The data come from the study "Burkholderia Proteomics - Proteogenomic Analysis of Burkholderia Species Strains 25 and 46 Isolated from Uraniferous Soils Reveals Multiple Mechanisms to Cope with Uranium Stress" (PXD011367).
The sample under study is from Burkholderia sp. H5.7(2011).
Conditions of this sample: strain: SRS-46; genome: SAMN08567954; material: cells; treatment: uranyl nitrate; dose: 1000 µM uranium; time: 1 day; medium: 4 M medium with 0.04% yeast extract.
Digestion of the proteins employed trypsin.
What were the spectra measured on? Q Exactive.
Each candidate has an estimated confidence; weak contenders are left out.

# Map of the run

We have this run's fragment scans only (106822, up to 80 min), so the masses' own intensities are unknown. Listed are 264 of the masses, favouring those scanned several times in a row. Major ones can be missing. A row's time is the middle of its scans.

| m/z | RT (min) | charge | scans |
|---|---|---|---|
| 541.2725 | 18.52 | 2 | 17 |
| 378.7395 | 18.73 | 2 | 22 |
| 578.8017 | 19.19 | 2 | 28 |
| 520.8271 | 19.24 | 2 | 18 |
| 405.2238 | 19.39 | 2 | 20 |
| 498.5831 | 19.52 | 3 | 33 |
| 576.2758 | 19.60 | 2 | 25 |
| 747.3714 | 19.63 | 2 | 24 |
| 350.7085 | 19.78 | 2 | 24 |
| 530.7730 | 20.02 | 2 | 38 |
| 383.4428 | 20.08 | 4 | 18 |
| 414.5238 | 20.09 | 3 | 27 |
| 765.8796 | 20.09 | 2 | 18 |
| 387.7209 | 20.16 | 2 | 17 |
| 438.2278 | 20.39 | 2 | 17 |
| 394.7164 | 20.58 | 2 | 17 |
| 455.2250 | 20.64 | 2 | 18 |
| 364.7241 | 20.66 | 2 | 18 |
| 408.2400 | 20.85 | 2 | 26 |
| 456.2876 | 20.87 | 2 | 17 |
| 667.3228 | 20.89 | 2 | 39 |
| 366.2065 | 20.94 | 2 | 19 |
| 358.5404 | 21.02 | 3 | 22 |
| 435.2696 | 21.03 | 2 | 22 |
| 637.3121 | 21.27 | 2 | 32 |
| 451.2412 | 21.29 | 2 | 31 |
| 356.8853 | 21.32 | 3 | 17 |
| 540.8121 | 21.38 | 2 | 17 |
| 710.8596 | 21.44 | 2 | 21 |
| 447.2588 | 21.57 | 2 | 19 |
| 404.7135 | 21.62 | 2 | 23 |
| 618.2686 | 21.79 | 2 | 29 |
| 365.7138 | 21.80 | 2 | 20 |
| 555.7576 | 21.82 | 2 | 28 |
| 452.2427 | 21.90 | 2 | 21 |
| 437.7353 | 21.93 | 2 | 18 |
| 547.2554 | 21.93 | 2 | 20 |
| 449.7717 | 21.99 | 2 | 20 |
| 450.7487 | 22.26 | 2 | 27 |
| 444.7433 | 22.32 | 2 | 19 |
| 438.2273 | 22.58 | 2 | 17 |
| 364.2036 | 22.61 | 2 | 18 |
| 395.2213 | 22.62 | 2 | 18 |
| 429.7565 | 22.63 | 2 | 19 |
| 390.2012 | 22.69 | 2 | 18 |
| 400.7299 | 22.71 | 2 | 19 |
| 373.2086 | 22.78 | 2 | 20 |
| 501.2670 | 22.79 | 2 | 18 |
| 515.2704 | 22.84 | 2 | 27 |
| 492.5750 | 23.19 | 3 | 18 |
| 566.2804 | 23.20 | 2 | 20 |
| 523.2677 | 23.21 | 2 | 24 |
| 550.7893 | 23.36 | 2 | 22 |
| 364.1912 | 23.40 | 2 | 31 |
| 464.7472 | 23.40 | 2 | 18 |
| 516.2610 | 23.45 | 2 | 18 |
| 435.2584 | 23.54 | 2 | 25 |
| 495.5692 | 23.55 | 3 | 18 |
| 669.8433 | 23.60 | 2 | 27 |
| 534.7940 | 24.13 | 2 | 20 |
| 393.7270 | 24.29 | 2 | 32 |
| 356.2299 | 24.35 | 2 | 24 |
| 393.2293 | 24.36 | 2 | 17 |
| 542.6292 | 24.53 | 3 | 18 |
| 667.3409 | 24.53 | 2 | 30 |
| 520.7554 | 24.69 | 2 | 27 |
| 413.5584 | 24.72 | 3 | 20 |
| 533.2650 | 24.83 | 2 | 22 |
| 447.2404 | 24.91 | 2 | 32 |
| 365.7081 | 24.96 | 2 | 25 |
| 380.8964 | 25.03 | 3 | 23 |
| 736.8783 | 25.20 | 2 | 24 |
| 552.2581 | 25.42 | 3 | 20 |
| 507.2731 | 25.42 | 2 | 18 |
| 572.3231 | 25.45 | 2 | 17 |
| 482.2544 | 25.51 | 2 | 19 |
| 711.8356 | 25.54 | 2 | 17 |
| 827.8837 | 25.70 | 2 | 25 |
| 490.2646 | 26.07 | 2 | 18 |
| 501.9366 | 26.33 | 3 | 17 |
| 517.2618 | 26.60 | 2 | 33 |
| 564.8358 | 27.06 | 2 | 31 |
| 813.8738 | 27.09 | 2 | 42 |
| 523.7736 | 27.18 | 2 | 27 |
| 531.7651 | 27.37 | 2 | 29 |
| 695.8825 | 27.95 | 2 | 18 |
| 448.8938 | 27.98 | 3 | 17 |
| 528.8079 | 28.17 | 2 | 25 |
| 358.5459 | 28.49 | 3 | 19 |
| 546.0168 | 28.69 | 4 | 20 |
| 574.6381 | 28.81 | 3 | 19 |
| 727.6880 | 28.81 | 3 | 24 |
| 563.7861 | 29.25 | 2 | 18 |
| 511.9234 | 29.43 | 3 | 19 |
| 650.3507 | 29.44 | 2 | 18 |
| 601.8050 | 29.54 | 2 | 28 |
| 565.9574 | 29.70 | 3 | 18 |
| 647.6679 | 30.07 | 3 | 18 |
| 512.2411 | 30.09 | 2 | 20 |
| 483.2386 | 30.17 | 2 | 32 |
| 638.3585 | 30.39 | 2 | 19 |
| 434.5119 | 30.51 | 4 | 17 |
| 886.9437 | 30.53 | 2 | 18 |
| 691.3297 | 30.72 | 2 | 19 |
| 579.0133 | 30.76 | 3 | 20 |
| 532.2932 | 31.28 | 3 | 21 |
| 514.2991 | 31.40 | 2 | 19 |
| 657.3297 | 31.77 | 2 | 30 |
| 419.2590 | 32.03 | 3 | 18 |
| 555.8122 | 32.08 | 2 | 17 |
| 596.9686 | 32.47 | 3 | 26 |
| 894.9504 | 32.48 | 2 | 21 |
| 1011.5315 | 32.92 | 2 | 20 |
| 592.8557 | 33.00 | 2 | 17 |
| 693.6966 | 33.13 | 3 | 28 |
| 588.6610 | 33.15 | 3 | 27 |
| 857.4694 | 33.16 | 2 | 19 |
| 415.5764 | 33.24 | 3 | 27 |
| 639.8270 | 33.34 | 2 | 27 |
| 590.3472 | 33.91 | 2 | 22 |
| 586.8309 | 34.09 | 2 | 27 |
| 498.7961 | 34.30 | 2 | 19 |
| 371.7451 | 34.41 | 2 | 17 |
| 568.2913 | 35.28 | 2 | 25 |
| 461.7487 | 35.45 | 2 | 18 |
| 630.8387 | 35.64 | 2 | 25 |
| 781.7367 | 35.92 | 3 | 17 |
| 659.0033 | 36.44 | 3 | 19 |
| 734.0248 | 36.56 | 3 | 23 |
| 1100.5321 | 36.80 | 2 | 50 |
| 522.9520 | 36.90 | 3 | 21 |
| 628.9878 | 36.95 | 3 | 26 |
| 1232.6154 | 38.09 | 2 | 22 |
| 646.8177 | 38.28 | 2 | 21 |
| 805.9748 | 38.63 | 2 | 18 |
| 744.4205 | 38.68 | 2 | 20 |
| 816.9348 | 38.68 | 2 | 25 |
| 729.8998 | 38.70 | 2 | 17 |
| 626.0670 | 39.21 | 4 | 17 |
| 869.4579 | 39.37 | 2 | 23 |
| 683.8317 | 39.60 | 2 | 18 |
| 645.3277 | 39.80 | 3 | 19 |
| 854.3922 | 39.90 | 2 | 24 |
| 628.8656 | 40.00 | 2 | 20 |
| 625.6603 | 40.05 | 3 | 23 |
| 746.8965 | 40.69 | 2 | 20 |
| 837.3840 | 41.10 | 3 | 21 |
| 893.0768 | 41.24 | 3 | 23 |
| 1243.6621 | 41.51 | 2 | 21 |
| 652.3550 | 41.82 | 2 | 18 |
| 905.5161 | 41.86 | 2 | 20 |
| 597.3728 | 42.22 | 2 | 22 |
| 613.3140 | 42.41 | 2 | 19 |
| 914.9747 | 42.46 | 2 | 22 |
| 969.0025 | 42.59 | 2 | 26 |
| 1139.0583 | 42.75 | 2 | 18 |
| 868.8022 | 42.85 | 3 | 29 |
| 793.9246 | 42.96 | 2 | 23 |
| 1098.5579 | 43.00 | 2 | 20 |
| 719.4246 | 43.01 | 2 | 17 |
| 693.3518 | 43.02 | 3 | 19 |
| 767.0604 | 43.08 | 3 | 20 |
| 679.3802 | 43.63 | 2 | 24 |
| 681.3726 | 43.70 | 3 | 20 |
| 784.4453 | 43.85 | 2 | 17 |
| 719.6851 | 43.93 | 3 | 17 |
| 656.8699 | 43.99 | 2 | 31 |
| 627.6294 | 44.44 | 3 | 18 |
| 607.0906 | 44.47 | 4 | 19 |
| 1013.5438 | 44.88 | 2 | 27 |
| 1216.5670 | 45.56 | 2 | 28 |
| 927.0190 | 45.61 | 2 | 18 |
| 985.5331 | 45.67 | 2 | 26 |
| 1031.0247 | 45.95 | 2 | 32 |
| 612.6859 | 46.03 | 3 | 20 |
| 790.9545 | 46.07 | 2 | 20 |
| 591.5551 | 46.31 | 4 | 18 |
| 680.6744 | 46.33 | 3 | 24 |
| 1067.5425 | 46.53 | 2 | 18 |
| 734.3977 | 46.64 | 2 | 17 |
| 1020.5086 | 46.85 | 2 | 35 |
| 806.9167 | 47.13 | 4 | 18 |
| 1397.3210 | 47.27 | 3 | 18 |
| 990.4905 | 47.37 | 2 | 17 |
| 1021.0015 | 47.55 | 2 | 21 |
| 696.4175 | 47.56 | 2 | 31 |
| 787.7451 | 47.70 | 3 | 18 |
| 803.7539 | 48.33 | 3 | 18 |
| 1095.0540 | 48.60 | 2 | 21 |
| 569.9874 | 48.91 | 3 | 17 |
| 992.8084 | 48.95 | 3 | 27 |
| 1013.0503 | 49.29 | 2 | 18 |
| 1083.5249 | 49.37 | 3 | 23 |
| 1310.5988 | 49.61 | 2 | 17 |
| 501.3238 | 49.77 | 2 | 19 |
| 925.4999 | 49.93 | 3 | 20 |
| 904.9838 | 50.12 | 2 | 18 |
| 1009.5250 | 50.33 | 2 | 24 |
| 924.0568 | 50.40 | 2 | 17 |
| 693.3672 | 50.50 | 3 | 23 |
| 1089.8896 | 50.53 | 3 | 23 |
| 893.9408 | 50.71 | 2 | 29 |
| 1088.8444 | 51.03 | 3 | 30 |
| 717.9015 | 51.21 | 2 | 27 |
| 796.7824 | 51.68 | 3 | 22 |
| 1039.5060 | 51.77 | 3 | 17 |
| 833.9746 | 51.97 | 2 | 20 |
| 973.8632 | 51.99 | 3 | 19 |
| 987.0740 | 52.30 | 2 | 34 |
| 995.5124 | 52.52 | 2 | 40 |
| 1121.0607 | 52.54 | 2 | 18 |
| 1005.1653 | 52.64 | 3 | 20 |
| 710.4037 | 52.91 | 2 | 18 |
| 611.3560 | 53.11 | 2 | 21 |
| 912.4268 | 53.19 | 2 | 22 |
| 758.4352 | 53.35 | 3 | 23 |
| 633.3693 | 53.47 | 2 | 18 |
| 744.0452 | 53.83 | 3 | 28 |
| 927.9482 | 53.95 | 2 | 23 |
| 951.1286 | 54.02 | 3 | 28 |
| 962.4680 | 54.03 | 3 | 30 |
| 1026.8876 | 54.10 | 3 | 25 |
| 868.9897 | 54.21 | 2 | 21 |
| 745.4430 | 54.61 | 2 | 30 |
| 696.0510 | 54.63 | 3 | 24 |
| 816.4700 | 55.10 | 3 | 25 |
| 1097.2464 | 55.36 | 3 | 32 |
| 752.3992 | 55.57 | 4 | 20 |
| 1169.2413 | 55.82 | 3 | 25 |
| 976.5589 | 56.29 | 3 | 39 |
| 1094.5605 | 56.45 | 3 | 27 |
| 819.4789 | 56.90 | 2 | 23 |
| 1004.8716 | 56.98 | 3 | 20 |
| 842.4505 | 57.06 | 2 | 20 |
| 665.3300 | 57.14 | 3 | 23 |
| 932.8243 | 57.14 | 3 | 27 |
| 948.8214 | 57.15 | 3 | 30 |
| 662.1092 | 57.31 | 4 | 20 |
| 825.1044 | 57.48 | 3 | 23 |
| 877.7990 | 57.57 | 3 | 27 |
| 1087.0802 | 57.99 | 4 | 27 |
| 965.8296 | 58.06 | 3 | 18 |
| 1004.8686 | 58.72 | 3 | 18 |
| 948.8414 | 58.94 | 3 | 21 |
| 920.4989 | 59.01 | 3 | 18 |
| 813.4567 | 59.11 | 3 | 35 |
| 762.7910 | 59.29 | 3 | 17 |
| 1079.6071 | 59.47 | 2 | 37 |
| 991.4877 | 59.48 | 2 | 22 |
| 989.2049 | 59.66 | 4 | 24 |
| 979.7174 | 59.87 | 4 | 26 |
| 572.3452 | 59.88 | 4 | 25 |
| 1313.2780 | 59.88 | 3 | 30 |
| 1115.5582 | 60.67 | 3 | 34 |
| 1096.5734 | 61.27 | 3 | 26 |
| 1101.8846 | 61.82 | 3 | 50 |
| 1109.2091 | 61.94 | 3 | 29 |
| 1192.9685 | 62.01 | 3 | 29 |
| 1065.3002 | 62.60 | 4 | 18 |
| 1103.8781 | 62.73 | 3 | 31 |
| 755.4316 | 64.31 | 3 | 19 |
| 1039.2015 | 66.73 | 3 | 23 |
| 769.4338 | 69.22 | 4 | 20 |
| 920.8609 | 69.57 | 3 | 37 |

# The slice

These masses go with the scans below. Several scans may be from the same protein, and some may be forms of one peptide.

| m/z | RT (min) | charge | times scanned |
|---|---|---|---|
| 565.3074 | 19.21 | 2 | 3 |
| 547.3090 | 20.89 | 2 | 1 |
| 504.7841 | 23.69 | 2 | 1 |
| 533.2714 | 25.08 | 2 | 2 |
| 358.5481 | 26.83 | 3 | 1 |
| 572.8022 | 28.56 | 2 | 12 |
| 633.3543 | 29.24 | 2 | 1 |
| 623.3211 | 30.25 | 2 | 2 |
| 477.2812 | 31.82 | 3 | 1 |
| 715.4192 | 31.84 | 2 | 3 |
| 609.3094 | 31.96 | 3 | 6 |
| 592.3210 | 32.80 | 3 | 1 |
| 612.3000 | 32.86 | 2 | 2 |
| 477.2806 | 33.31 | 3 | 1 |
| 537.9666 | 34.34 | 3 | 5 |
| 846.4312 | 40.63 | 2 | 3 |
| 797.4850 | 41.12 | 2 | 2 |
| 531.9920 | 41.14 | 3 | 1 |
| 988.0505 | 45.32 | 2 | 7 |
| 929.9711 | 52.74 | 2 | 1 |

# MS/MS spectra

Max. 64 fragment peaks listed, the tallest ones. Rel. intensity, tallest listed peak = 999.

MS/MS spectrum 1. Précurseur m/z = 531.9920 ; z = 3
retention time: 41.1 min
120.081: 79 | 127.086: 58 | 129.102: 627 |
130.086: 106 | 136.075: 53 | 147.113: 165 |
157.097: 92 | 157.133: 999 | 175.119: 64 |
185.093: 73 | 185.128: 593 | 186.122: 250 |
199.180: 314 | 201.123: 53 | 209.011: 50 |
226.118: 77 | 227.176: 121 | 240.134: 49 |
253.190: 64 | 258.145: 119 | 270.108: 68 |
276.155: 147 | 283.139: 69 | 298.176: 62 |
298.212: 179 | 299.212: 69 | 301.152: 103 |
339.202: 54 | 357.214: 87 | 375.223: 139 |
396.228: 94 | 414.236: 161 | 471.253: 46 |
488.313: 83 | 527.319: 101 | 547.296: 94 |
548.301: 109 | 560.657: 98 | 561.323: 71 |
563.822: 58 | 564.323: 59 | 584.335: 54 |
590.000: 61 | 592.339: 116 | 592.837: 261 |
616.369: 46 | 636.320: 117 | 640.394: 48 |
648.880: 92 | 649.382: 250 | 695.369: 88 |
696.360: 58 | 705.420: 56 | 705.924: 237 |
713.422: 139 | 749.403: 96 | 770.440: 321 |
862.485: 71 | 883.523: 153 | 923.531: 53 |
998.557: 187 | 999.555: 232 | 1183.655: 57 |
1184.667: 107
Peak assignments: 157.13 [a2], 129.10 [y1-H2O], 185.13 [b2], 770.44 [y7], 199.18 [int. LL-CO], 186.12 [int. GK], 999.56 [y9 isotope], 998.56 [y9], 298.21 [b3], 147.11 [y1], 414.24 [int. LGKD], 883.52 [y8], 276.16 [y2], 375.22 [y3], 713.42 [y6], 227.18 [int. LL], 258.15 [y2-H2O], 592.34 [y11 2+], 130.09 [y1-NH3], 301.15 [int. GKD], 648.88 [y12 2+], 357.21 [y6 2+], 488.31 [y4], 226.12 [int. PQ], 283.14 [int. GPQ], 564.32 [y10 2+ isotope], 563.82 [y10 2+], 1183.66 [y11], 705.42 [y13 2+], 339.20 [int. PQI], 616.37 [y5]
Match: ALLLGKDIGPQIVEK, probability 99%
Source protein: Acetylornithine aminotransferase (argD_1, A0A106LYR8, Burkholderia cepacia)

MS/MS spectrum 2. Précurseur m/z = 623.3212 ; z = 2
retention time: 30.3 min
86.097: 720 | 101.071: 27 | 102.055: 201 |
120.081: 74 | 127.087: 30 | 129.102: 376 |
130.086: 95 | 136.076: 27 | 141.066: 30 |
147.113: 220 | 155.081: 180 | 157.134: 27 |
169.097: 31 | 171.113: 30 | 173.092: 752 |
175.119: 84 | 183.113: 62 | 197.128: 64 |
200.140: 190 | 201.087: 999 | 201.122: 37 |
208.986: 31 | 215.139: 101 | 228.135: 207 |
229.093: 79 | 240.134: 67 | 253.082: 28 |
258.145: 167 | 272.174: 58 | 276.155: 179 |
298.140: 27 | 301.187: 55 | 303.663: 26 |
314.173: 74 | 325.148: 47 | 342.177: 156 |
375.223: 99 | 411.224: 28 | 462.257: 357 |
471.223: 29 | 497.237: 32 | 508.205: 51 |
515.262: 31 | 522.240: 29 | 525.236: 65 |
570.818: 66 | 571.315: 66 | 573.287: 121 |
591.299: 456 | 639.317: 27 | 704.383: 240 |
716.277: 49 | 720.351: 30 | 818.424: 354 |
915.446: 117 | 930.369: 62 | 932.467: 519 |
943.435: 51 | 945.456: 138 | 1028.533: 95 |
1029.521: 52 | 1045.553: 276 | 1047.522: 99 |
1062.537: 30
Peak assignments: 201.09 [b2], 173.09 [a2], 86.10 [L/I immonium], 932.47 [y8], 591.30 [y5], 129.10 [y1-H2O], 462.26 [y4], 818.42 [y7], 1045.55 [y9], 704.38 [y6], 147.11 [y1], 228.14 [int. LN], 102.06 [E immonium], 200.14 [int. LN-CO], 276.16 [y2], 258.15 [y2-H2O], 342.18 [int. LNN], 573.29 [y5-H2O], 915.45 [y8-NH3], 375.22 [y3], 130.09 [y1-NH3], 1028.53 [y9-NH3], 229.09 [int. NN], 314.17 [b3], 525.24 [b5-NH3], 471.22 [int. ELNN]
Match: AELNNIESVEK, probability 99%
Source protein: a variant or close relative of Acetylornithine aminotransferase (argD_1, A0A106LYR8, Burkholderia cepacia)

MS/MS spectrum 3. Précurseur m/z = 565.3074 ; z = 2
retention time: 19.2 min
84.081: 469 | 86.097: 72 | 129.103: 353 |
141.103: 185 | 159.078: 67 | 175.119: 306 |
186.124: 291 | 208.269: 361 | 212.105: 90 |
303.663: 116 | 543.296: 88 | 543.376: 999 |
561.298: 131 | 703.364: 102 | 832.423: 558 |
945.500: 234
Peak assignments: no assignments
Match: no reliable match

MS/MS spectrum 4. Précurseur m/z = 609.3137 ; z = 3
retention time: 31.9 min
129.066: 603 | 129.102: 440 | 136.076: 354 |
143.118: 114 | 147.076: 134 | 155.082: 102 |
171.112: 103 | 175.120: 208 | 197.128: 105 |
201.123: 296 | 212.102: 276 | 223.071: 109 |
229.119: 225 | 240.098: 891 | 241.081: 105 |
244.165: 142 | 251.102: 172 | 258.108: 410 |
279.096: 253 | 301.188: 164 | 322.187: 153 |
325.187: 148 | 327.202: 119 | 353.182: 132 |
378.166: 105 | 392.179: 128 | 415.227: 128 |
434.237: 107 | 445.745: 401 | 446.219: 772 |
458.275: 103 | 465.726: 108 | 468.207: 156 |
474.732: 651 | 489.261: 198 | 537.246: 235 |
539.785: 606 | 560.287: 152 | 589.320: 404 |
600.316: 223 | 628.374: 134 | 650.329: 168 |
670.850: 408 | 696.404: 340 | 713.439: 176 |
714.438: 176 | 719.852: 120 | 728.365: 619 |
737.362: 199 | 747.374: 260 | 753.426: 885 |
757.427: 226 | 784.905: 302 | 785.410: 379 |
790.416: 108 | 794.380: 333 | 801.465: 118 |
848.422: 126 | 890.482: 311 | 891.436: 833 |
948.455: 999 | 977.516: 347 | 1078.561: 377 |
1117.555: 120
Peak assignments: 240.10 [b2-H2O], 753.43 [y8], 728.37 [y14 2+], 539.79 [y11 2+], 129.10 [y1-H2O], 258.11 [b2], 670.85 [y13 2+], 589.32 [y12 2+], 445.75 [y9 2+], 785.41 [y15 2+ isotope], 1078.56 [y11], 136.08 [Y immonium], 977.52 [y10], 696.40 [y7], 890.48 [y9], 784.91 [y15 2+], 201.12 [int. VT], 279.10 [int. DY], 537.25 [b9 2+], 229.12 [int. ID], 489.26 [y10 2+], 251.10 [int. DY-CO], 301.19 [y3], 468.21 [b4-H2O], 244.17 [y2], 353.18 [b3-H2O], 392.18 [int. IDY], 415.23 [y4], 719.85 [y14-NH3 2+], 378.17 [int. DYV], 241.08 [b2-NH3], 155.08 [int. GP]
Match: EQIDYVTSHGPIANGPK, probability 90%
Source protein: a variant or close relative of Enoyl-[acyl-carrier-protein] reductase [NADH] (fabV, A0AAW3NWH1, Burkholderia ubonensis)
Probably mixed in: VGIGPGSIC[Carbamidomethyl]TTR (2+, m/z 609.32): 175.12 [y1], 327.20 [b4], 650.33 [y5], 737.36 [y6], 794.38 [y7], 891.44 [y8], 948.46 [y9]

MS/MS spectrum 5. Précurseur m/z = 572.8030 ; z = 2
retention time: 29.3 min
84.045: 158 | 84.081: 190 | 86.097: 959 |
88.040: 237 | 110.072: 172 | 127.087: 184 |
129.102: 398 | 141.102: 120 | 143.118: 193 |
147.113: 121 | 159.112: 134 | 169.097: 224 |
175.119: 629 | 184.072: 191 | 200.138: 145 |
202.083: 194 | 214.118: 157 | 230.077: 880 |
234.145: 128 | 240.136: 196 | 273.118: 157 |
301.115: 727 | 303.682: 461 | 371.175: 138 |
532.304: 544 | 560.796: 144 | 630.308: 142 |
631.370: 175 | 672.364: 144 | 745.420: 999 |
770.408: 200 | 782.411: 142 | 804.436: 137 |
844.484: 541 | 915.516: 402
Peak assignments: no assignments
Match: unidentified

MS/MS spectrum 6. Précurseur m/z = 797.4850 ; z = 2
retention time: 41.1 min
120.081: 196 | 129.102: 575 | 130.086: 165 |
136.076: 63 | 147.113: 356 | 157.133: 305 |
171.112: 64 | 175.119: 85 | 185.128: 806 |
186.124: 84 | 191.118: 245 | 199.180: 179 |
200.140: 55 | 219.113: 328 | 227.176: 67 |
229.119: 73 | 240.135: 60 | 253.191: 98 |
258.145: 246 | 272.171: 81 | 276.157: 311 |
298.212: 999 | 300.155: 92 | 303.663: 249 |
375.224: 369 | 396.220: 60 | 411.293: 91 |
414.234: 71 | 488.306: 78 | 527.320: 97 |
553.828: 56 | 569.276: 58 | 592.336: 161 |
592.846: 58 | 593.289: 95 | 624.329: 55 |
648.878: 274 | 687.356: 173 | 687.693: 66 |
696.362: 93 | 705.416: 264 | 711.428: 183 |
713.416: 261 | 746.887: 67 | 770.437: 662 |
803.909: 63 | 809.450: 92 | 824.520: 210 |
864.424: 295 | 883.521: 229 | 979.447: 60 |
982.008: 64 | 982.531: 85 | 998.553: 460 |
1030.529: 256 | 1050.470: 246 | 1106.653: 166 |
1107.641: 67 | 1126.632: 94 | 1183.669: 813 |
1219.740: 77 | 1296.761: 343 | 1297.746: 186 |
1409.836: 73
Same neutral mass as scan 1, at another charge and at about the same time. Recurring here: that scan's y6, y7, y8, y9, y11, y11 2+, y12 2+ and y13 2+.
Peak assignments: 298.21 [b3], 1183.67 [y11], 185.13 [b2], 770.44 [y7], 129.10 [y1-H2O], 998.55 [y9], 375.22 [y3], 147.11 [y1], 1296.76 [y12], 276.16 [y2], 157.13 [a2], 648.88 [y12 2+], 705.42 [y13 2+], 713.42 [y6], 258.15 [y2-H2O], 883.52 [y8], 824.52 [b8], 711.43 [b7], 199.18 [int. LL-CO], 1106.65 [b11], 130.09 [y1-NH3], 592.34 [y11 2+], 1126.63 [y10], 411.29 [b4], 186.12 [int. GK], 488.31 [y4], 1219.74 [b12], 1409.84 [y13], 229.12 [int. DI], 414.23 [int. LGKD], 227.18 [int. LL], 171.11 [int. LG], 396.22 [int. IGPQ], 553.83 [b11 2+]
Match: ALLLGKDIGPQIVEK, probability 99%
Source protein: Acetylornithine aminotransferase (argD_1, A0A106LYR8, Burkholderia cepacia)

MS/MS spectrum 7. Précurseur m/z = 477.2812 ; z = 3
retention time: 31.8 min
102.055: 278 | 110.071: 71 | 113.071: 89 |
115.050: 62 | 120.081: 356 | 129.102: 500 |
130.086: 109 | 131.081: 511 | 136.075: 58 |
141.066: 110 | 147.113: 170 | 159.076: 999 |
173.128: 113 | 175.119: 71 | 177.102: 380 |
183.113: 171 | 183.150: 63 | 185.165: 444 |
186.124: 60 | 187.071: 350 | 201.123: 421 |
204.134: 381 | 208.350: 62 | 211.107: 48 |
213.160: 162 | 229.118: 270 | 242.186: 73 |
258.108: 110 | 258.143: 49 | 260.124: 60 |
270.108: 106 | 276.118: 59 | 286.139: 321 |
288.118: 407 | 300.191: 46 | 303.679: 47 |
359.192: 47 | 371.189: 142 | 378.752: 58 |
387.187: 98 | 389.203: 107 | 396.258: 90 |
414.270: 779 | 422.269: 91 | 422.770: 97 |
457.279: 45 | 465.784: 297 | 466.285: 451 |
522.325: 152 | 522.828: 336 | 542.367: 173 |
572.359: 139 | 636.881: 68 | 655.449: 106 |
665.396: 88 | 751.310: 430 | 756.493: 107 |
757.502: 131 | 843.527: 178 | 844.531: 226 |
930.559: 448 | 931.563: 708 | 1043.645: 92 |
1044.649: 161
Peak assignments: 159.08 [b2], 414.27 [y4], 131.08 [a2], 129.10 [y1-H2O], 930.56 [y9], 185.17 [int. VI-CO], 201.12 [int. IS], 288.12 [b3], 204.13 [y2], 187.07 [int. GE], 286.14 [int. GEV], 465.78 [y9 2+], 102.06 [E immonium], 229.12 [int. EV], 843.53 [y8], 542.37 [y5], 183.11 [int. IS-H2O], 147.11 [y1], 213.16 [int. VI], 522.33 [y10 2+], 173.13 [int. IS-CO], 141.07 [b2-H2O], 258.11 [int. SST-H2O], 130.09 [y1-NH3], 389.20 [int. ISST], 756.49 [y7], 270.11 [b3-H2O], 655.45 [y6], 387.19 [b4], 422.77 [y8 2+ isotope], 1043.65 [y10], 422.27 [y8 2+], 396.26 [y4-H2O], 242.19 [int. LK], 260.12 [a3], 186.12 [y2-H2O], 276.12 [int. SST], 378.75 [y7 2+], 211.11 [int. EV-H2O], 359.19 [a4], 300.19 [y3-NH3]
Match: TGEVISSTLKPIGK, probability 99%
Source protein: Enoyl-[acyl-carrier-protein] reductase [NADH] (fabV, A0AAW3NWH1, Burkholderia ubonensis)

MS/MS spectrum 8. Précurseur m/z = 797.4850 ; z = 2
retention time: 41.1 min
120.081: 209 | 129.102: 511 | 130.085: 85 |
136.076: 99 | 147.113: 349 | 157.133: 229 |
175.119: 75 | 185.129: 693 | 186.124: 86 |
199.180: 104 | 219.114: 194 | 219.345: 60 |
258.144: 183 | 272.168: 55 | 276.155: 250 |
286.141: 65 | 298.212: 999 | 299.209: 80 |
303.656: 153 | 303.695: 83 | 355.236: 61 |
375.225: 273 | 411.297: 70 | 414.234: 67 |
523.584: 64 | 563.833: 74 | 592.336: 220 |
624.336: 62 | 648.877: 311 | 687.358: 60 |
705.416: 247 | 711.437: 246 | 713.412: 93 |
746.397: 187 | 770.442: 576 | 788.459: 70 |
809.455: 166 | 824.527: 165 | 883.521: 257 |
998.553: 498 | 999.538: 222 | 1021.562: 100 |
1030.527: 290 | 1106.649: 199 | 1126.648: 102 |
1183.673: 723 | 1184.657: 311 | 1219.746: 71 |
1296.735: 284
Same precursor as scan 6 and at about the same time. Shared peaks include that scan's y8, y9, y10, y11, y11 2+, y12, y12 2+ and y13 2+.
Peak assignments: 298.21 [b3], 1183.67 [y11], 185.13 [b2], 770.44 [y7], 129.10 [y1-H2O], 998.55 [y9], 147.11 [y1], 648.88 [y12 2+], 1296.74 [y12], 375.23 [y3], 883.52 [y8], 276.16 [y2], 705.42 [y13 2+], 711.44 [b7], 157.13 [a2], 592.34 [y11 2+], 1106.65 [b11], 258.14 [y2-H2O], 824.53 [b8], 1126.65 [y10], 713.41 [y6], 186.12 [int. GK], 130.09 [y1-NH3], 299.21 [int. LGK], 563.83 [y10 2+], 1219.75 [b12], 411.30 [b4], 414.23 [int. LGKD], 286.14 [int. DIG]
Match: ALLLGKDIGPQIVEK, probability 99%
Source protein: Acetylornithine aminotransferase (argD_1, A0A106LYR8, Burkholderia cepacia)

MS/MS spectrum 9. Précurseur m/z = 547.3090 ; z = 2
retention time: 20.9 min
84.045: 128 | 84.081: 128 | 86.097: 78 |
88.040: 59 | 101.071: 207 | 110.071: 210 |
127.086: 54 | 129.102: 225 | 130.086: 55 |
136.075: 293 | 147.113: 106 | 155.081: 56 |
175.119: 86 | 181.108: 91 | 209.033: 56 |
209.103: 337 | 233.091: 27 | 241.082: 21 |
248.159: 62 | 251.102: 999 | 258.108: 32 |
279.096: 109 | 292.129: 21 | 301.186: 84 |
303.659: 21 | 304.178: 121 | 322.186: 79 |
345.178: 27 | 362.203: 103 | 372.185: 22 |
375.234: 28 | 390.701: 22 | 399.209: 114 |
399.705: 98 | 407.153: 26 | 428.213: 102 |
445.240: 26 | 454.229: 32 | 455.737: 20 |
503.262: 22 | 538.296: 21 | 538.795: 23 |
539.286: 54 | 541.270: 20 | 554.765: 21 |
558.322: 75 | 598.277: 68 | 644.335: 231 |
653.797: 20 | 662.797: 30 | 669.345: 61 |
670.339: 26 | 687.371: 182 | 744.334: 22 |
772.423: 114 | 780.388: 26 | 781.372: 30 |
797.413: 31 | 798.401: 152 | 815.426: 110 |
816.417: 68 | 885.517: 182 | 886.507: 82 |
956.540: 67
Peak assignments: 209.10 [b2], 644.34 [y6], 110.07 [H immonium], 885.52 [y8], 84.08 [K-NH3 immonium], 304.18 [b3-H2O], 772.42 [y7], 181.11 [a2], 175.12 [y1], 322.19 [b3], 86.10 [L/I immonium], 956.54 [y9], 88.04 [D immonium], 375.23 [y3], 538.80 [precursor-NH3 2+]
Match: HAIKPGDTVR, probability 99%
Source protein: Copper chaperone PCu(A)C (WK53_06905, A0AAW3NEV6, Burkholderia ubonensis)

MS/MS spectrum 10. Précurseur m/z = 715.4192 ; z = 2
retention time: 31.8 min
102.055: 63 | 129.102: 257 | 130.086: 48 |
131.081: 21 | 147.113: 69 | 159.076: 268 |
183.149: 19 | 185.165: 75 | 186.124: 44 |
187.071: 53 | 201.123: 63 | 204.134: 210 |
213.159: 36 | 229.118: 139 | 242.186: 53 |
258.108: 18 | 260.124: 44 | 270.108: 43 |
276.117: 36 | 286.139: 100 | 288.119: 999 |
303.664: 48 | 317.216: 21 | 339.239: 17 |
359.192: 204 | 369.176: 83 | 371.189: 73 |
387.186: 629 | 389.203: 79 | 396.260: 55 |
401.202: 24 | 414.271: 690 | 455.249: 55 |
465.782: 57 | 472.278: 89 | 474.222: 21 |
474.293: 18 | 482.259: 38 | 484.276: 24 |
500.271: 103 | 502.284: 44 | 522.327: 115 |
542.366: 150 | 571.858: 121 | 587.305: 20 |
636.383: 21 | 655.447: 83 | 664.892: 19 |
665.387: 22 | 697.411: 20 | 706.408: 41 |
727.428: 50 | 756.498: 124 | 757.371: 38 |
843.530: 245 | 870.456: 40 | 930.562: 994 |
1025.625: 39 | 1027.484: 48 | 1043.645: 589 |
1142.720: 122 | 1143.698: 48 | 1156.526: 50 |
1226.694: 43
Same neutral mass as scan 7, in a different charge state and at about the same time. The peaks in common include scan 7's y5, y6, y7, y8, y9, y9 2+, y10 and y10 2+.
Peak assignments: 288.12 [b3], 930.56 [y9], 414.27 [y4], 387.19 [b4], 1043.65 [y10], 159.08 [b2], 129.10 [y1-H2O], 843.53 [y8], 204.13 [y2], 359.19 [a4], 542.37 [y5], 229.12 [int. EV], 756.50 [y7], 1142.72 [y11], 571.86 [y11 2+], 522.33 [y10 2+], 500.27 [b5], 286.14 [int. GEV], 472.28 [a5], 369.18 [b4-H2O], 655.45 [y6], 389.20 [int. ISST], 185.17 [int. VI-CO], 147.11 [y1], 201.12 [int. IS], 102.06 [E immonium], 465.78 [y9 2+], 396.26 [y4-H2O], 242.19 [int. LK], 187.07 [int. GE], 130.09 [y1-NH3], 186.12 [y2-H2O], 260.12 [a3], 270.11 [b3-H2O], 1226.69 [b12], 706.41 [precursor-H2O 2+], 870.46 [b9-H2O], 1025.63 [y10-H2O], 757.37 [b8-H2O], 482.26 [b5-H2O], 213.16 [int. VI], 276.12 [int. SST], 317.22 [y3], 131.08 [a2], 636.38 [y12 2+], 587.31 [b6], 664.89 [y13 2+], 258.11 [int. SST-H2O], 339.24 [int. LKP]
Match: TGEVISSTLKPIGK, probability 99%
Source protein: Enoyl-[acyl-carrier-protein] reductase [NADH] (fabV, A0AAW3NWH1, Burkholderia ubonensis)

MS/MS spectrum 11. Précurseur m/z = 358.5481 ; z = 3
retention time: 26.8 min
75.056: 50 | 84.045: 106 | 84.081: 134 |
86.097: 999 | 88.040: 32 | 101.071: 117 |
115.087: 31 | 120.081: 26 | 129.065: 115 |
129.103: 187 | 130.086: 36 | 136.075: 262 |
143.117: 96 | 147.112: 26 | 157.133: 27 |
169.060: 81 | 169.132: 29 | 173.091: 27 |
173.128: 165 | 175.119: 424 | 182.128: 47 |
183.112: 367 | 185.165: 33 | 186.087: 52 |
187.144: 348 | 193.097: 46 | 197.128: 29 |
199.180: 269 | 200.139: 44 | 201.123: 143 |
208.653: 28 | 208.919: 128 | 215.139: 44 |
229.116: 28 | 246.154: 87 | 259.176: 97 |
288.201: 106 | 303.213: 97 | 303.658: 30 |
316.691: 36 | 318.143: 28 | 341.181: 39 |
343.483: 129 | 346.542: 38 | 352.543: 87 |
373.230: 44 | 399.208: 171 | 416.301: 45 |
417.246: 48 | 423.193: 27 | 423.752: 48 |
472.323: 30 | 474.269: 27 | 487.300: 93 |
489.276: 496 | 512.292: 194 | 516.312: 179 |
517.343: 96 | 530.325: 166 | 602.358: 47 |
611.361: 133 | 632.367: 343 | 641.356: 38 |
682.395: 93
Peak assignments: 86.10 [L/I immonium], 175.12 [y1], 632.37 [y5], 84.08 [K-NH3 immonium], 101.07 [a1], 84.05 [Q-NH3 immonium], 303.21 [y2], 259.18 [y4 2+], 517.34 [y4], 352.54 [precursor-H2O 3+], 423.75 [y7 2+], 416.30 [y3], 373.23 [y6 2+], 200.14 [a2], 316.69 [y5 2+], 88.04 [D immonium], 208.65 [y3 2+]
Match: QVTIDTIKR, probability 99%
Source protein: Enoyl-[acyl-carrier-protein] reductase [NADH] (fabV, A0AAW3NWH1, Burkholderia ubonensis)
Probably mixed in: AGYTAVISHR (3+, m/z 358.86): 129.07 [b2], 399.21 [y3], 512.29 [y4], 611.36 [y5], 682.40 [y6]

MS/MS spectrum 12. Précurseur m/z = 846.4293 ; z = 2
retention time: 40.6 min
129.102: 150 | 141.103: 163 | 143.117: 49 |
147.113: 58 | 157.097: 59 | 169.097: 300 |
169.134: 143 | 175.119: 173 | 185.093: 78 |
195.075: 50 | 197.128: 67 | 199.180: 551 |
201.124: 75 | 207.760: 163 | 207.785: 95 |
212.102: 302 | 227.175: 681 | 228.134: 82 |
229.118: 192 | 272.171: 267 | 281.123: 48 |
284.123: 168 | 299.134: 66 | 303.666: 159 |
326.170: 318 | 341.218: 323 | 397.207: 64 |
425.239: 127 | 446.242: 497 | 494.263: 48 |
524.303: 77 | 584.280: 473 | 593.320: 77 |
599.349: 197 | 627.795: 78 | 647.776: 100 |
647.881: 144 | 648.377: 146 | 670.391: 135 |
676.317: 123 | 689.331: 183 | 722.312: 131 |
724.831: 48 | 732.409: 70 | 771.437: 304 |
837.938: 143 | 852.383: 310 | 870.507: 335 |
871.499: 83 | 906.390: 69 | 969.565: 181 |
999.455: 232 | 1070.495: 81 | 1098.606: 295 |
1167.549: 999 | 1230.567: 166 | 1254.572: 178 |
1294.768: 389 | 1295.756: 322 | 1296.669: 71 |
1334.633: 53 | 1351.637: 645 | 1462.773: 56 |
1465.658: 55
Peak assignments: 1167.55 [y10], 227.18 [b2], 1351.64 [y12], 199.18 [a2], 446.24 [y4], 584.28 [y10 2+], 341.22 [b3], 852.38 [y7], 212.10 [int. NP], 169.10 [int. PA], 999.46 [y8], 689.33 [y6], 1254.57 [y11], 141.10 [int. PA-CO], 129.10 [y1-H2O], 722.31 [int. PAFYNE], 676.32 [y12 2+], 228.13 [int. LN], 1070.50 [y9], 185.09 [int. PS], 627.80 [y11 2+], 201.12 [y2-NH3], 299.13 [int. NPS], 157.10 [int. PS-CO], 147.11 [y1], 1465.66 [y13], 281.12 [int. NPS-H2O], 724.83 [y13-NH3 2+]
Match: LLNPSPAFYNEPMAK, probability 99%
Source protein: Acetylornithine aminotransferase (argD_1, A0A106LYR8, Burkholderia cepacia)

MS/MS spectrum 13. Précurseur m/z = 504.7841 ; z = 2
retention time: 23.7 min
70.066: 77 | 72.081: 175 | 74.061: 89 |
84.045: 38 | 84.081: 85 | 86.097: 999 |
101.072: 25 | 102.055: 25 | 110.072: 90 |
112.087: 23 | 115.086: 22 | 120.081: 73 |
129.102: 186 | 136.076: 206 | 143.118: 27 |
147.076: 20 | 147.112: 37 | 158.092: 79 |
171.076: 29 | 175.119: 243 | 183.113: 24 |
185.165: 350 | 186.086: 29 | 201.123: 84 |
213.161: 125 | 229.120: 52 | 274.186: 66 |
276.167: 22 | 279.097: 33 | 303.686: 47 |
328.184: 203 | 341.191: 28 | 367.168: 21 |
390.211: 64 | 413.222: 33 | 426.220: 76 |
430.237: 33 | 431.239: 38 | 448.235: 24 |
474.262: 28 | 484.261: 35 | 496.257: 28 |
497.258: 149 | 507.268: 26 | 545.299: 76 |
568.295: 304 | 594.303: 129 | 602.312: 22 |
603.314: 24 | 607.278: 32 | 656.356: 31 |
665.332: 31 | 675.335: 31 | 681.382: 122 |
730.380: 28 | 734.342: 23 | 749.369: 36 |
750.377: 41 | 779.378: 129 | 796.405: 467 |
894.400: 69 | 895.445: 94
Peak assignments: 86.10 [L/I immonium], 796.41 [y8], 185.17 [a2], 568.30 [y6], 175.12 [y1], 328.18 [b3], 72.08 [V immonium], 497.26 [y5], 779.38 [y8-NH3], 213.16 [b2], 681.38 [y7], 110.07 [H immonium], 158.09 [y1-NH3], 426.22 [y4], 341.19 [y7 2+], 448.24 [y9 2+], 112.09 [R-NH3 immonium]
Match: IVDIAAGHGR, probability 99%
Source protein: Alpha/beta fold hydrolase (DF015_06620, A0AB74DCL5, Burkholderia ubonensis)
Probably mixed in: IDNASGQFR (2+, m/z 504.25): 229.12 [b2], 507.27 [y4], 594.30 [y5], 665.33 [y6], 894.40 [y8]

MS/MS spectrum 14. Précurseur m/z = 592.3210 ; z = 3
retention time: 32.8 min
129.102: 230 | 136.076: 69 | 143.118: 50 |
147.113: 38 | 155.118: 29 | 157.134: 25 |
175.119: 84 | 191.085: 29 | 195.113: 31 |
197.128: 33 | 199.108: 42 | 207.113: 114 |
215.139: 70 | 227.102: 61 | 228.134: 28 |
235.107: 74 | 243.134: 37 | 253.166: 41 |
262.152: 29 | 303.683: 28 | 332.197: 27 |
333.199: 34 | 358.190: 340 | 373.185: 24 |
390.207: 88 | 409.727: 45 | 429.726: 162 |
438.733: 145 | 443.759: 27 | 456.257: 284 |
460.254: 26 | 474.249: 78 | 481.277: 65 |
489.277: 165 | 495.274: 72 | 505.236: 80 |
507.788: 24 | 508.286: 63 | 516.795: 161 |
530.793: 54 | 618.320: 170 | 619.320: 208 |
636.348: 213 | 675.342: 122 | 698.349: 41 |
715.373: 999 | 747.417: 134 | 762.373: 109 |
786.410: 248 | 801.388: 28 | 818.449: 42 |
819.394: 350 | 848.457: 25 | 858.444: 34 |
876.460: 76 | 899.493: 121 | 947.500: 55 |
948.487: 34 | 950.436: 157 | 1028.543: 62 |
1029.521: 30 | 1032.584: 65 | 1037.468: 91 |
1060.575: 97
Peak assignments: 715.37 [b12 2+], 456.26 [b4], 786.41 [y7], 129.10 [y1-H2O], 619.32 [b5], 429.73 [b7-H2O 2+], 438.73 [b7 2+], 747.42 [b6], 899.49 [y8], 876.46 [b7], 495.27 [b8 2+], 215.14 [int. EL-CO], 136.08 [Y immonium], 1028.54 [y9], 227.10 [int. PQ[Deamidated]], 199.11 [int. PQ[Deamidated]-CO], 253.17 [b2-NH3], 147.11 [y1], 243.13 [int. EL], 858.44 [b7-H2O], 228.13 [int. VQ]
Match: LRADYKELDPQ[Deamidated]VQAK, probability 75%; else LRADYKELDPQVQ[Deamidated]AK, probability 20%
Source protein: Enoyl-[acyl-carrier-protein] reductase [NADH] (fabV, A0AAW3NWH1, Burkholderia ubonensis)

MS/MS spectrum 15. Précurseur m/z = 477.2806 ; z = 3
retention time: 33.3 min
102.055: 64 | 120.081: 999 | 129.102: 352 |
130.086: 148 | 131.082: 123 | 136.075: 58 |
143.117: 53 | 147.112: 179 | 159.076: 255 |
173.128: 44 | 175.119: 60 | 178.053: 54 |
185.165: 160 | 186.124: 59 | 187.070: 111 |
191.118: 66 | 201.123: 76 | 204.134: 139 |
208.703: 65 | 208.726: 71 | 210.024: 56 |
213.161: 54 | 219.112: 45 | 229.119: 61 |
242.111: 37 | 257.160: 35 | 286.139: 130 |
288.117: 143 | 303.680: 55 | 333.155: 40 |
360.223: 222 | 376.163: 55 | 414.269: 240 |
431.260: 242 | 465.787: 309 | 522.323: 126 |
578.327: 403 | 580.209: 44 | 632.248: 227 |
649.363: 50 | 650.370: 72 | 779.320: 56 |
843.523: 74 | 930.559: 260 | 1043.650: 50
The same precursor as scan 7. The peaks in common include that scan's y1, y2, y4, y8, y9, y9 2+, y10 and y10 2+.
Peak assignments: 129.10 [y1-H2O], 465.79 [y9 2+], 930.56 [y9], 159.08 [b2], 414.27 [y4], 147.11 [y1], 130.09 [y1-NH3], 288.12 [b3], 204.13 [y2], 286.14 [int. GEV], 522.32 [y10 2+], 131.08 [a2], 843.52 [y8], 102.06 [E immonium], 186.12 [y2-H2O], 1043.65 [y10]
Match: TGEVISSTLKPIGK, probability 99%
Source protein: Enoyl-[acyl-carrier-protein] reductase [NADH] (fabV, A0AAW3NWH1, Burkholderia ubonensis)
Probably mixed in: SGKEDDFAFAGGVK (3+, m/z 476.56): 360.22 [y4], 431.26 [y5], 578.33 [y6], 632.25 [b6], 649.36 [y7], 779.32 [b7]

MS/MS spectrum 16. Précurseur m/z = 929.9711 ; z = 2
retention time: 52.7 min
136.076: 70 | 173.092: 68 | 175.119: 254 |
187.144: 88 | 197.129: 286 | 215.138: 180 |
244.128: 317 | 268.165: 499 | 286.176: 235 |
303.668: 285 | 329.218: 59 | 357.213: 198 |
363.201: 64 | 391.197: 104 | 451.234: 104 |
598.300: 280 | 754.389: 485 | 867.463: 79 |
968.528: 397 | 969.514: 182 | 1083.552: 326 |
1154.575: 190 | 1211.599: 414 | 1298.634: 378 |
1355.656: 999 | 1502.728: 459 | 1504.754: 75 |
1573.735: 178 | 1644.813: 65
Peak assignments: 1355.66 [y13], 268.17 [b3-H2O], 754.39 [y6], 1502.73 [y14], 1211.60 [y11], 968.53 [y8], 1298.63 [y12], 1083.55 [y9], 244.13 [int. TAA], 197.13 [b2-H2O], 598.30 [y4], 175.12 [y1], 286.18 [b3], 357.21 [b4], 1154.58 [y10], 215.14 [b2], 451.23 [y3], 391.20 [int. TAAF], 187.14 [a2], 867.46 [y7], 173.09 [int. TA], 1644.81 [y16], 329.22 [a4]
Match: ITAAFGSGADTLGVFFER, probability 99%
Source protein: Enoyl-[acyl-carrier-protein] reductase [NADH] (fabV, A0AAW3NWH1, Burkholderia ubonensis)

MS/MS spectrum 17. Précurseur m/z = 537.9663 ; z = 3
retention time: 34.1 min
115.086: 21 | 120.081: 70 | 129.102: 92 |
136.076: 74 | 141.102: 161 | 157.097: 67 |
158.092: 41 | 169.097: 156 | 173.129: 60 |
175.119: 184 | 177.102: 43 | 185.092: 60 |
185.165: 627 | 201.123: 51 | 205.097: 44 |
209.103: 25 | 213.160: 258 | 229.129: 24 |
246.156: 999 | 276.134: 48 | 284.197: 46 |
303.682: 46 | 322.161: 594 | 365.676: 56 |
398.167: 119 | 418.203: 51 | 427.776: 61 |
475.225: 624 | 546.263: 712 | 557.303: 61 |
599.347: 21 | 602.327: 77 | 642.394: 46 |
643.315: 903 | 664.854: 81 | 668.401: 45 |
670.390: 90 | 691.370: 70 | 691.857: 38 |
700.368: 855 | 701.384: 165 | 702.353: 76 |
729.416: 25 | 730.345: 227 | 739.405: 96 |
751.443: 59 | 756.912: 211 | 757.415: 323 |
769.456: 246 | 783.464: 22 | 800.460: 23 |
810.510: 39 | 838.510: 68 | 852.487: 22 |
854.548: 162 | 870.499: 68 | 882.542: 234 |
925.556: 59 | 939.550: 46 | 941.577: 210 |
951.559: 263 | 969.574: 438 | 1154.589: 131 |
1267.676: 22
Peak assignments: no assignments
Match: no peptide assigned

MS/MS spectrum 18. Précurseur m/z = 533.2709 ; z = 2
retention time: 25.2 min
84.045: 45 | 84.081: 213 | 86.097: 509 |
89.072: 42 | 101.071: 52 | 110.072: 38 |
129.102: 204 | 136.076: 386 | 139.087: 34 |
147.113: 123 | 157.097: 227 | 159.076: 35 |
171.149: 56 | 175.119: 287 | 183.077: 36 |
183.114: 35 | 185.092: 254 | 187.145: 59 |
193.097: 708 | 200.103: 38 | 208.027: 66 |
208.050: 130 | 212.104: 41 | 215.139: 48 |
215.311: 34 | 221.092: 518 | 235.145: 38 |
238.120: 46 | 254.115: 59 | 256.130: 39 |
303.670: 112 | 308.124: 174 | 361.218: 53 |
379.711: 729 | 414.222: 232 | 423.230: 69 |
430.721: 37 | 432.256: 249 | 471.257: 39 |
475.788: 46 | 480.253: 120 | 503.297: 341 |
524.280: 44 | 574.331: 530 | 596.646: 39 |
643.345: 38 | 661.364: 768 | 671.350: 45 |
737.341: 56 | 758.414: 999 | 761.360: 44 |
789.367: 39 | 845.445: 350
Peak assignments: 758.41 [y8], 661.36 [y7], 379.71 [y8 2+], 193.10 [a2], 574.33 [y6], 221.09 [b2], 136.08 [Y immonium], 845.45 [y9], 503.30 [y5], 175.12 [y1], 185.09 [int. SP], 432.26 [y4], 414.22 [y9-H2O 2+], 157.10 [int. SP-CO], 308.12 [b3], 423.23 [y9 2+], 361.22 [y3], 238.12 [int. PSA-H2O], 256.13 [int. PSA], 159.08 [int. SA]
Match: GYSPSAAASVR, probability 99%
Source protein: Alpha/beta fold hydrolase (DF015_06620, A0AB74DCL5, Burkholderia ubonensis)

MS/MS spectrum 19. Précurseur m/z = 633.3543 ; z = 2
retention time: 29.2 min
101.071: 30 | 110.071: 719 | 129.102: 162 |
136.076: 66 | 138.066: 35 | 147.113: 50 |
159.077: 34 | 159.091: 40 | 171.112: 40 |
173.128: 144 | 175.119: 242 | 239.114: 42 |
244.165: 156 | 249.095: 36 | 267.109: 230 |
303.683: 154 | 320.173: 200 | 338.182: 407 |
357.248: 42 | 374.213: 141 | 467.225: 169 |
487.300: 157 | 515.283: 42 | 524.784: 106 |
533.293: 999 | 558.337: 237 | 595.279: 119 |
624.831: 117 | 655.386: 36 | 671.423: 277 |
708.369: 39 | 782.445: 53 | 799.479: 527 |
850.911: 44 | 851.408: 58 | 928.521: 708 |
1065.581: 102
Peak assignments: 533.29 [y9 2+], 110.07 [H immonium], 928.52 [y8], 799.48 [y7], 338.18 [b3], 671.42 [y6], 175.12 [y1], 558.34 [y5], 267.11 [int. HE], 320.17 [b3-H2O], 467.23 [b4], 487.30 [y4], 173.13 [a2], 374.21 [y3], 595.28 [b5], 524.78 [y9-NH3 2+], 1065.58 [y9], 782.45 [y7-NH3], 239.11 [int. HE-CO], 708.37 [b6], 101.07 [Q immonium]
Match: SLHEQLALAQR, probability 99%
Source protein: Multidrug transporter (WJ35_03795, A0A1B4LAS3, Burkholderia ubonensis)

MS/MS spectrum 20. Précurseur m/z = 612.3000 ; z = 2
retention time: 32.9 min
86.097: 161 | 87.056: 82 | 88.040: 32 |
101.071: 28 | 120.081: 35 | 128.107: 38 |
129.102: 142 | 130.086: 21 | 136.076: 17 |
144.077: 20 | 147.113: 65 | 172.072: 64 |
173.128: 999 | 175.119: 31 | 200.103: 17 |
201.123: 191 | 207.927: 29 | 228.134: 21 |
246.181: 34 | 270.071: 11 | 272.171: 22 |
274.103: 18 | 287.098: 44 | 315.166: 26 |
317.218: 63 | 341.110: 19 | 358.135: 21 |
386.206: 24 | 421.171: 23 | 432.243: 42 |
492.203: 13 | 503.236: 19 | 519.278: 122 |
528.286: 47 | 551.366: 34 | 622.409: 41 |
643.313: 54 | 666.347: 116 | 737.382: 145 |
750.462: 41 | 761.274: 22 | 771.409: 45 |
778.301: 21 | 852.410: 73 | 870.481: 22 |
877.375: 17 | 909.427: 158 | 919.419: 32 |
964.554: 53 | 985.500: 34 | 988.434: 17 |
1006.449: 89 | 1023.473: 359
Peak assignments: 173.13 [a2], 1023.47 [y10], 201.12 [b2], 86.10 [L/I immonium], 909.43 [y9], 737.38 [y7], 129.10 [y1-H2O], 519.28 [y5], 666.35 [y6], 1006.45 [y10-NH3], 87.06 [N immonium], 852.41 [y8], 147.11 [y1], 172.07 [int. NG], 317.22 [y3], 287.10 [int. NGD], 432.24 [y4], 120.08 [F immonium], 246.18 [y2], 88.04 [D immonium], 315.17 [b3], 421.17 [int. DAFS], 228.13 [int. IN], 358.14 [int. NGDA], 130.09 [y1-NH3], 144.08 [int. NG-CO], 503.24 [y10-H2O 2+], 274.10 [int. SDA]
Match: SINGDAFSDAVK, probability 99%
Source protein: Enoyl-[acyl-carrier-protein] reductase [NADH] (fabV, A0AAW3NWH1, Burkholderia ubonensis)
Probably mixed in: RIAPLAQVDVKDANAPR (3+, m/z 612.02): 175.12 [y1], 272.17 [y2], 528.29 [y5], 551.37 [b5], 643.31 [y6], 750.46 [b7], 771.41 [y7], 870.48 [y8], 964.55 [b9], 985.50 [y9]

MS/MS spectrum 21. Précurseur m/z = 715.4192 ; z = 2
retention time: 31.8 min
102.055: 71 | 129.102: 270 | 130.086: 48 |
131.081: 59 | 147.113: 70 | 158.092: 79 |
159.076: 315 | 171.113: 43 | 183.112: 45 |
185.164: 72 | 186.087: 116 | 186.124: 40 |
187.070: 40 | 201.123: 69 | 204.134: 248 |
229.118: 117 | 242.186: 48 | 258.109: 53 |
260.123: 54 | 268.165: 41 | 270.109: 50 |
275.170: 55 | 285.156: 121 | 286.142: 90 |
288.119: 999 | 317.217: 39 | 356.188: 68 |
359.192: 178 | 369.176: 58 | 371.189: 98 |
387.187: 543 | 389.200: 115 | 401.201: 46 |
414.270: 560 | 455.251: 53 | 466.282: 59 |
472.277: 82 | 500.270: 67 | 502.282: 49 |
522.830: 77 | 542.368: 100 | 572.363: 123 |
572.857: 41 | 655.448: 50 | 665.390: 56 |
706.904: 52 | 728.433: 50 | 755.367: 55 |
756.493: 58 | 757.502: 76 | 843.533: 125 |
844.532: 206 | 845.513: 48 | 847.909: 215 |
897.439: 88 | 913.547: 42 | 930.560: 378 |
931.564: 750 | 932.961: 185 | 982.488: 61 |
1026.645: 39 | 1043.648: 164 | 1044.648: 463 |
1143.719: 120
Same precursor as scan 10 and at about the same time. The peaks in common include that scan's y3, y4, y5, y6, y7, y8, y9 and y10.
Peak assignments: 288.12 [b3], 414.27 [y4], 387.19 [b4], 930.56 [y9], 159.08 [b2], 129.10 [y1-H2O], 204.13 [y2], 359.19 [a4], 1043.65 [y10], 843.53 [y8], 229.12 [int. EV], 389.20 [int. ISST], 542.37 [y5], 286.14 [int. GEV], 472.28 [a5], 102.06 [E immonium], 147.11 [y1], 201.12 [int. IS], 500.27 [b5], 131.08 [a2], 369.18 [b4-H2O], 756.49 [y7], 260.12 [a3], 706.90 [precursor-NH3 2+], 655.45 [y6], 270.11 [b3-H2O], 130.09 [y1-NH3], 242.19 [int. LK], 183.11 [int. IS-H2O], 171.11 [int. IG], 268.17 [int. PIG], 187.07 [int. GE], 186.12 [y2-H2O], 317.22 [y3]
Match: TGEVISSTLKPIGK, probability 99%
Source protein: Enoyl-[acyl-carrier-protein] reductase [NADH] (fabV, A0AAW3NWH1, Burkholderia ubonensis)

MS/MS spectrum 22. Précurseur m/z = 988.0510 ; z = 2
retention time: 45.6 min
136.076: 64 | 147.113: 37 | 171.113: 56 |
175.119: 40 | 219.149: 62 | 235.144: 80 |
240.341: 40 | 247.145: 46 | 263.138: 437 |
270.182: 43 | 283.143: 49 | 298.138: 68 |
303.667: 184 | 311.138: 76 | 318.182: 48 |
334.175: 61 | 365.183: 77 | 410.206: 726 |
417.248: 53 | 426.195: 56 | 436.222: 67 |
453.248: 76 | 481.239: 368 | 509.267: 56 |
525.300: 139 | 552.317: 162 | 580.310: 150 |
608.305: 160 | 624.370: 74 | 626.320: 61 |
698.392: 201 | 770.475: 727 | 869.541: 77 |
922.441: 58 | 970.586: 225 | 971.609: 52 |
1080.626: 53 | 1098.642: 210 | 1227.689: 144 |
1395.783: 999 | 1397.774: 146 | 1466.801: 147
Peak assignments: no assignments
Match: unassigned

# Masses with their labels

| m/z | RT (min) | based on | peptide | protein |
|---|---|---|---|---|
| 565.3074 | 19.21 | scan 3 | unknown | - |
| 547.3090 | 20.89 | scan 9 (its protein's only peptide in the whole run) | HAIKPGDTVR | Copper chaperone PCu(A)C (A0AAW3NEV6) (rests on one peptide) |
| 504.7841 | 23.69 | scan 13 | IVDIAAGHGR | Alpha/beta fold hydrolase (A0AB74DCL5) |
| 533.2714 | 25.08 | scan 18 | GYSPSAAASVR | Alpha/beta fold hydrolase (A0AB74DCL5) |
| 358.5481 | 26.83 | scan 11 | QVTIDTIKR | fabV |
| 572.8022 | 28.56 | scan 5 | unknown | - |
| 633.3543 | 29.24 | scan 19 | SLHEQLALAQR | Multidrug transporter (A0A1B4LAS3) |
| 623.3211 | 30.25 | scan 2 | AELNNIESVEK | a variant or close relative of Acetylornithine aminotransferase (A0A106LYR8) |
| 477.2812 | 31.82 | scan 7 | TGEVISSTLKPIGK | fabV |
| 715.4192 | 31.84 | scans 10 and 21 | TGEVISSTLKPIGK | fabV |
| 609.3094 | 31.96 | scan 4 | EQIDYVTSHGPIANGPK | a variant or close relative of fabV |
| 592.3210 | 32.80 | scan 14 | LRADYKELDPQ[Deamidated]VQAK (site uncertain) | fabV |
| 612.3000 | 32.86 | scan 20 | SINGDAFSDAVK | fabV |
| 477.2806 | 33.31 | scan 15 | TGEVISSTLKPIGK | fabV |
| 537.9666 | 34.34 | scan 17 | unknown | - |
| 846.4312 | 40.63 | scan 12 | LLNPSPAFYNEPMAK | Acetylornithine aminotransferase (A0A106LYR8) |
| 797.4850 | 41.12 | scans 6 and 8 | ALLLGKDIGPQIVEK | Acetylornithine aminotransferase (A0A106LYR8) |
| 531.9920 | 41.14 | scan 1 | ALLLGKDIGPQIVEK | Acetylornithine aminotransferase (A0A106LYR8) |
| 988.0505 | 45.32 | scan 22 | unknown | - |
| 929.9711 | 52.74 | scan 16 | ITAAFGSGADTLGVFFER | fabV |

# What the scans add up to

- Scans 1, 2, 6, 8 and 12: 3 peptides of Acetylornithine aminotransferase (argD_1, A0A106LYR8, Burkholderia cepacia) or of its close relatives.
- Scans 4, 7, 10, 11, 14, 15, 16, 20 and 21: 6 peptides of Enoyl-[acyl-carrier-protein] reductase [NADH] (fabV, A0AAW3NWH1, Burkholderia ubonensis) or of its close relatives.
- Scans 13 and 18: 2 peptides of Alpha/beta fold hydrolase (DF015_06620, A0AB74DCL5, Burkholderia ubonensis). These scans cover residues 78-88 and 409-418 of its 588 residues.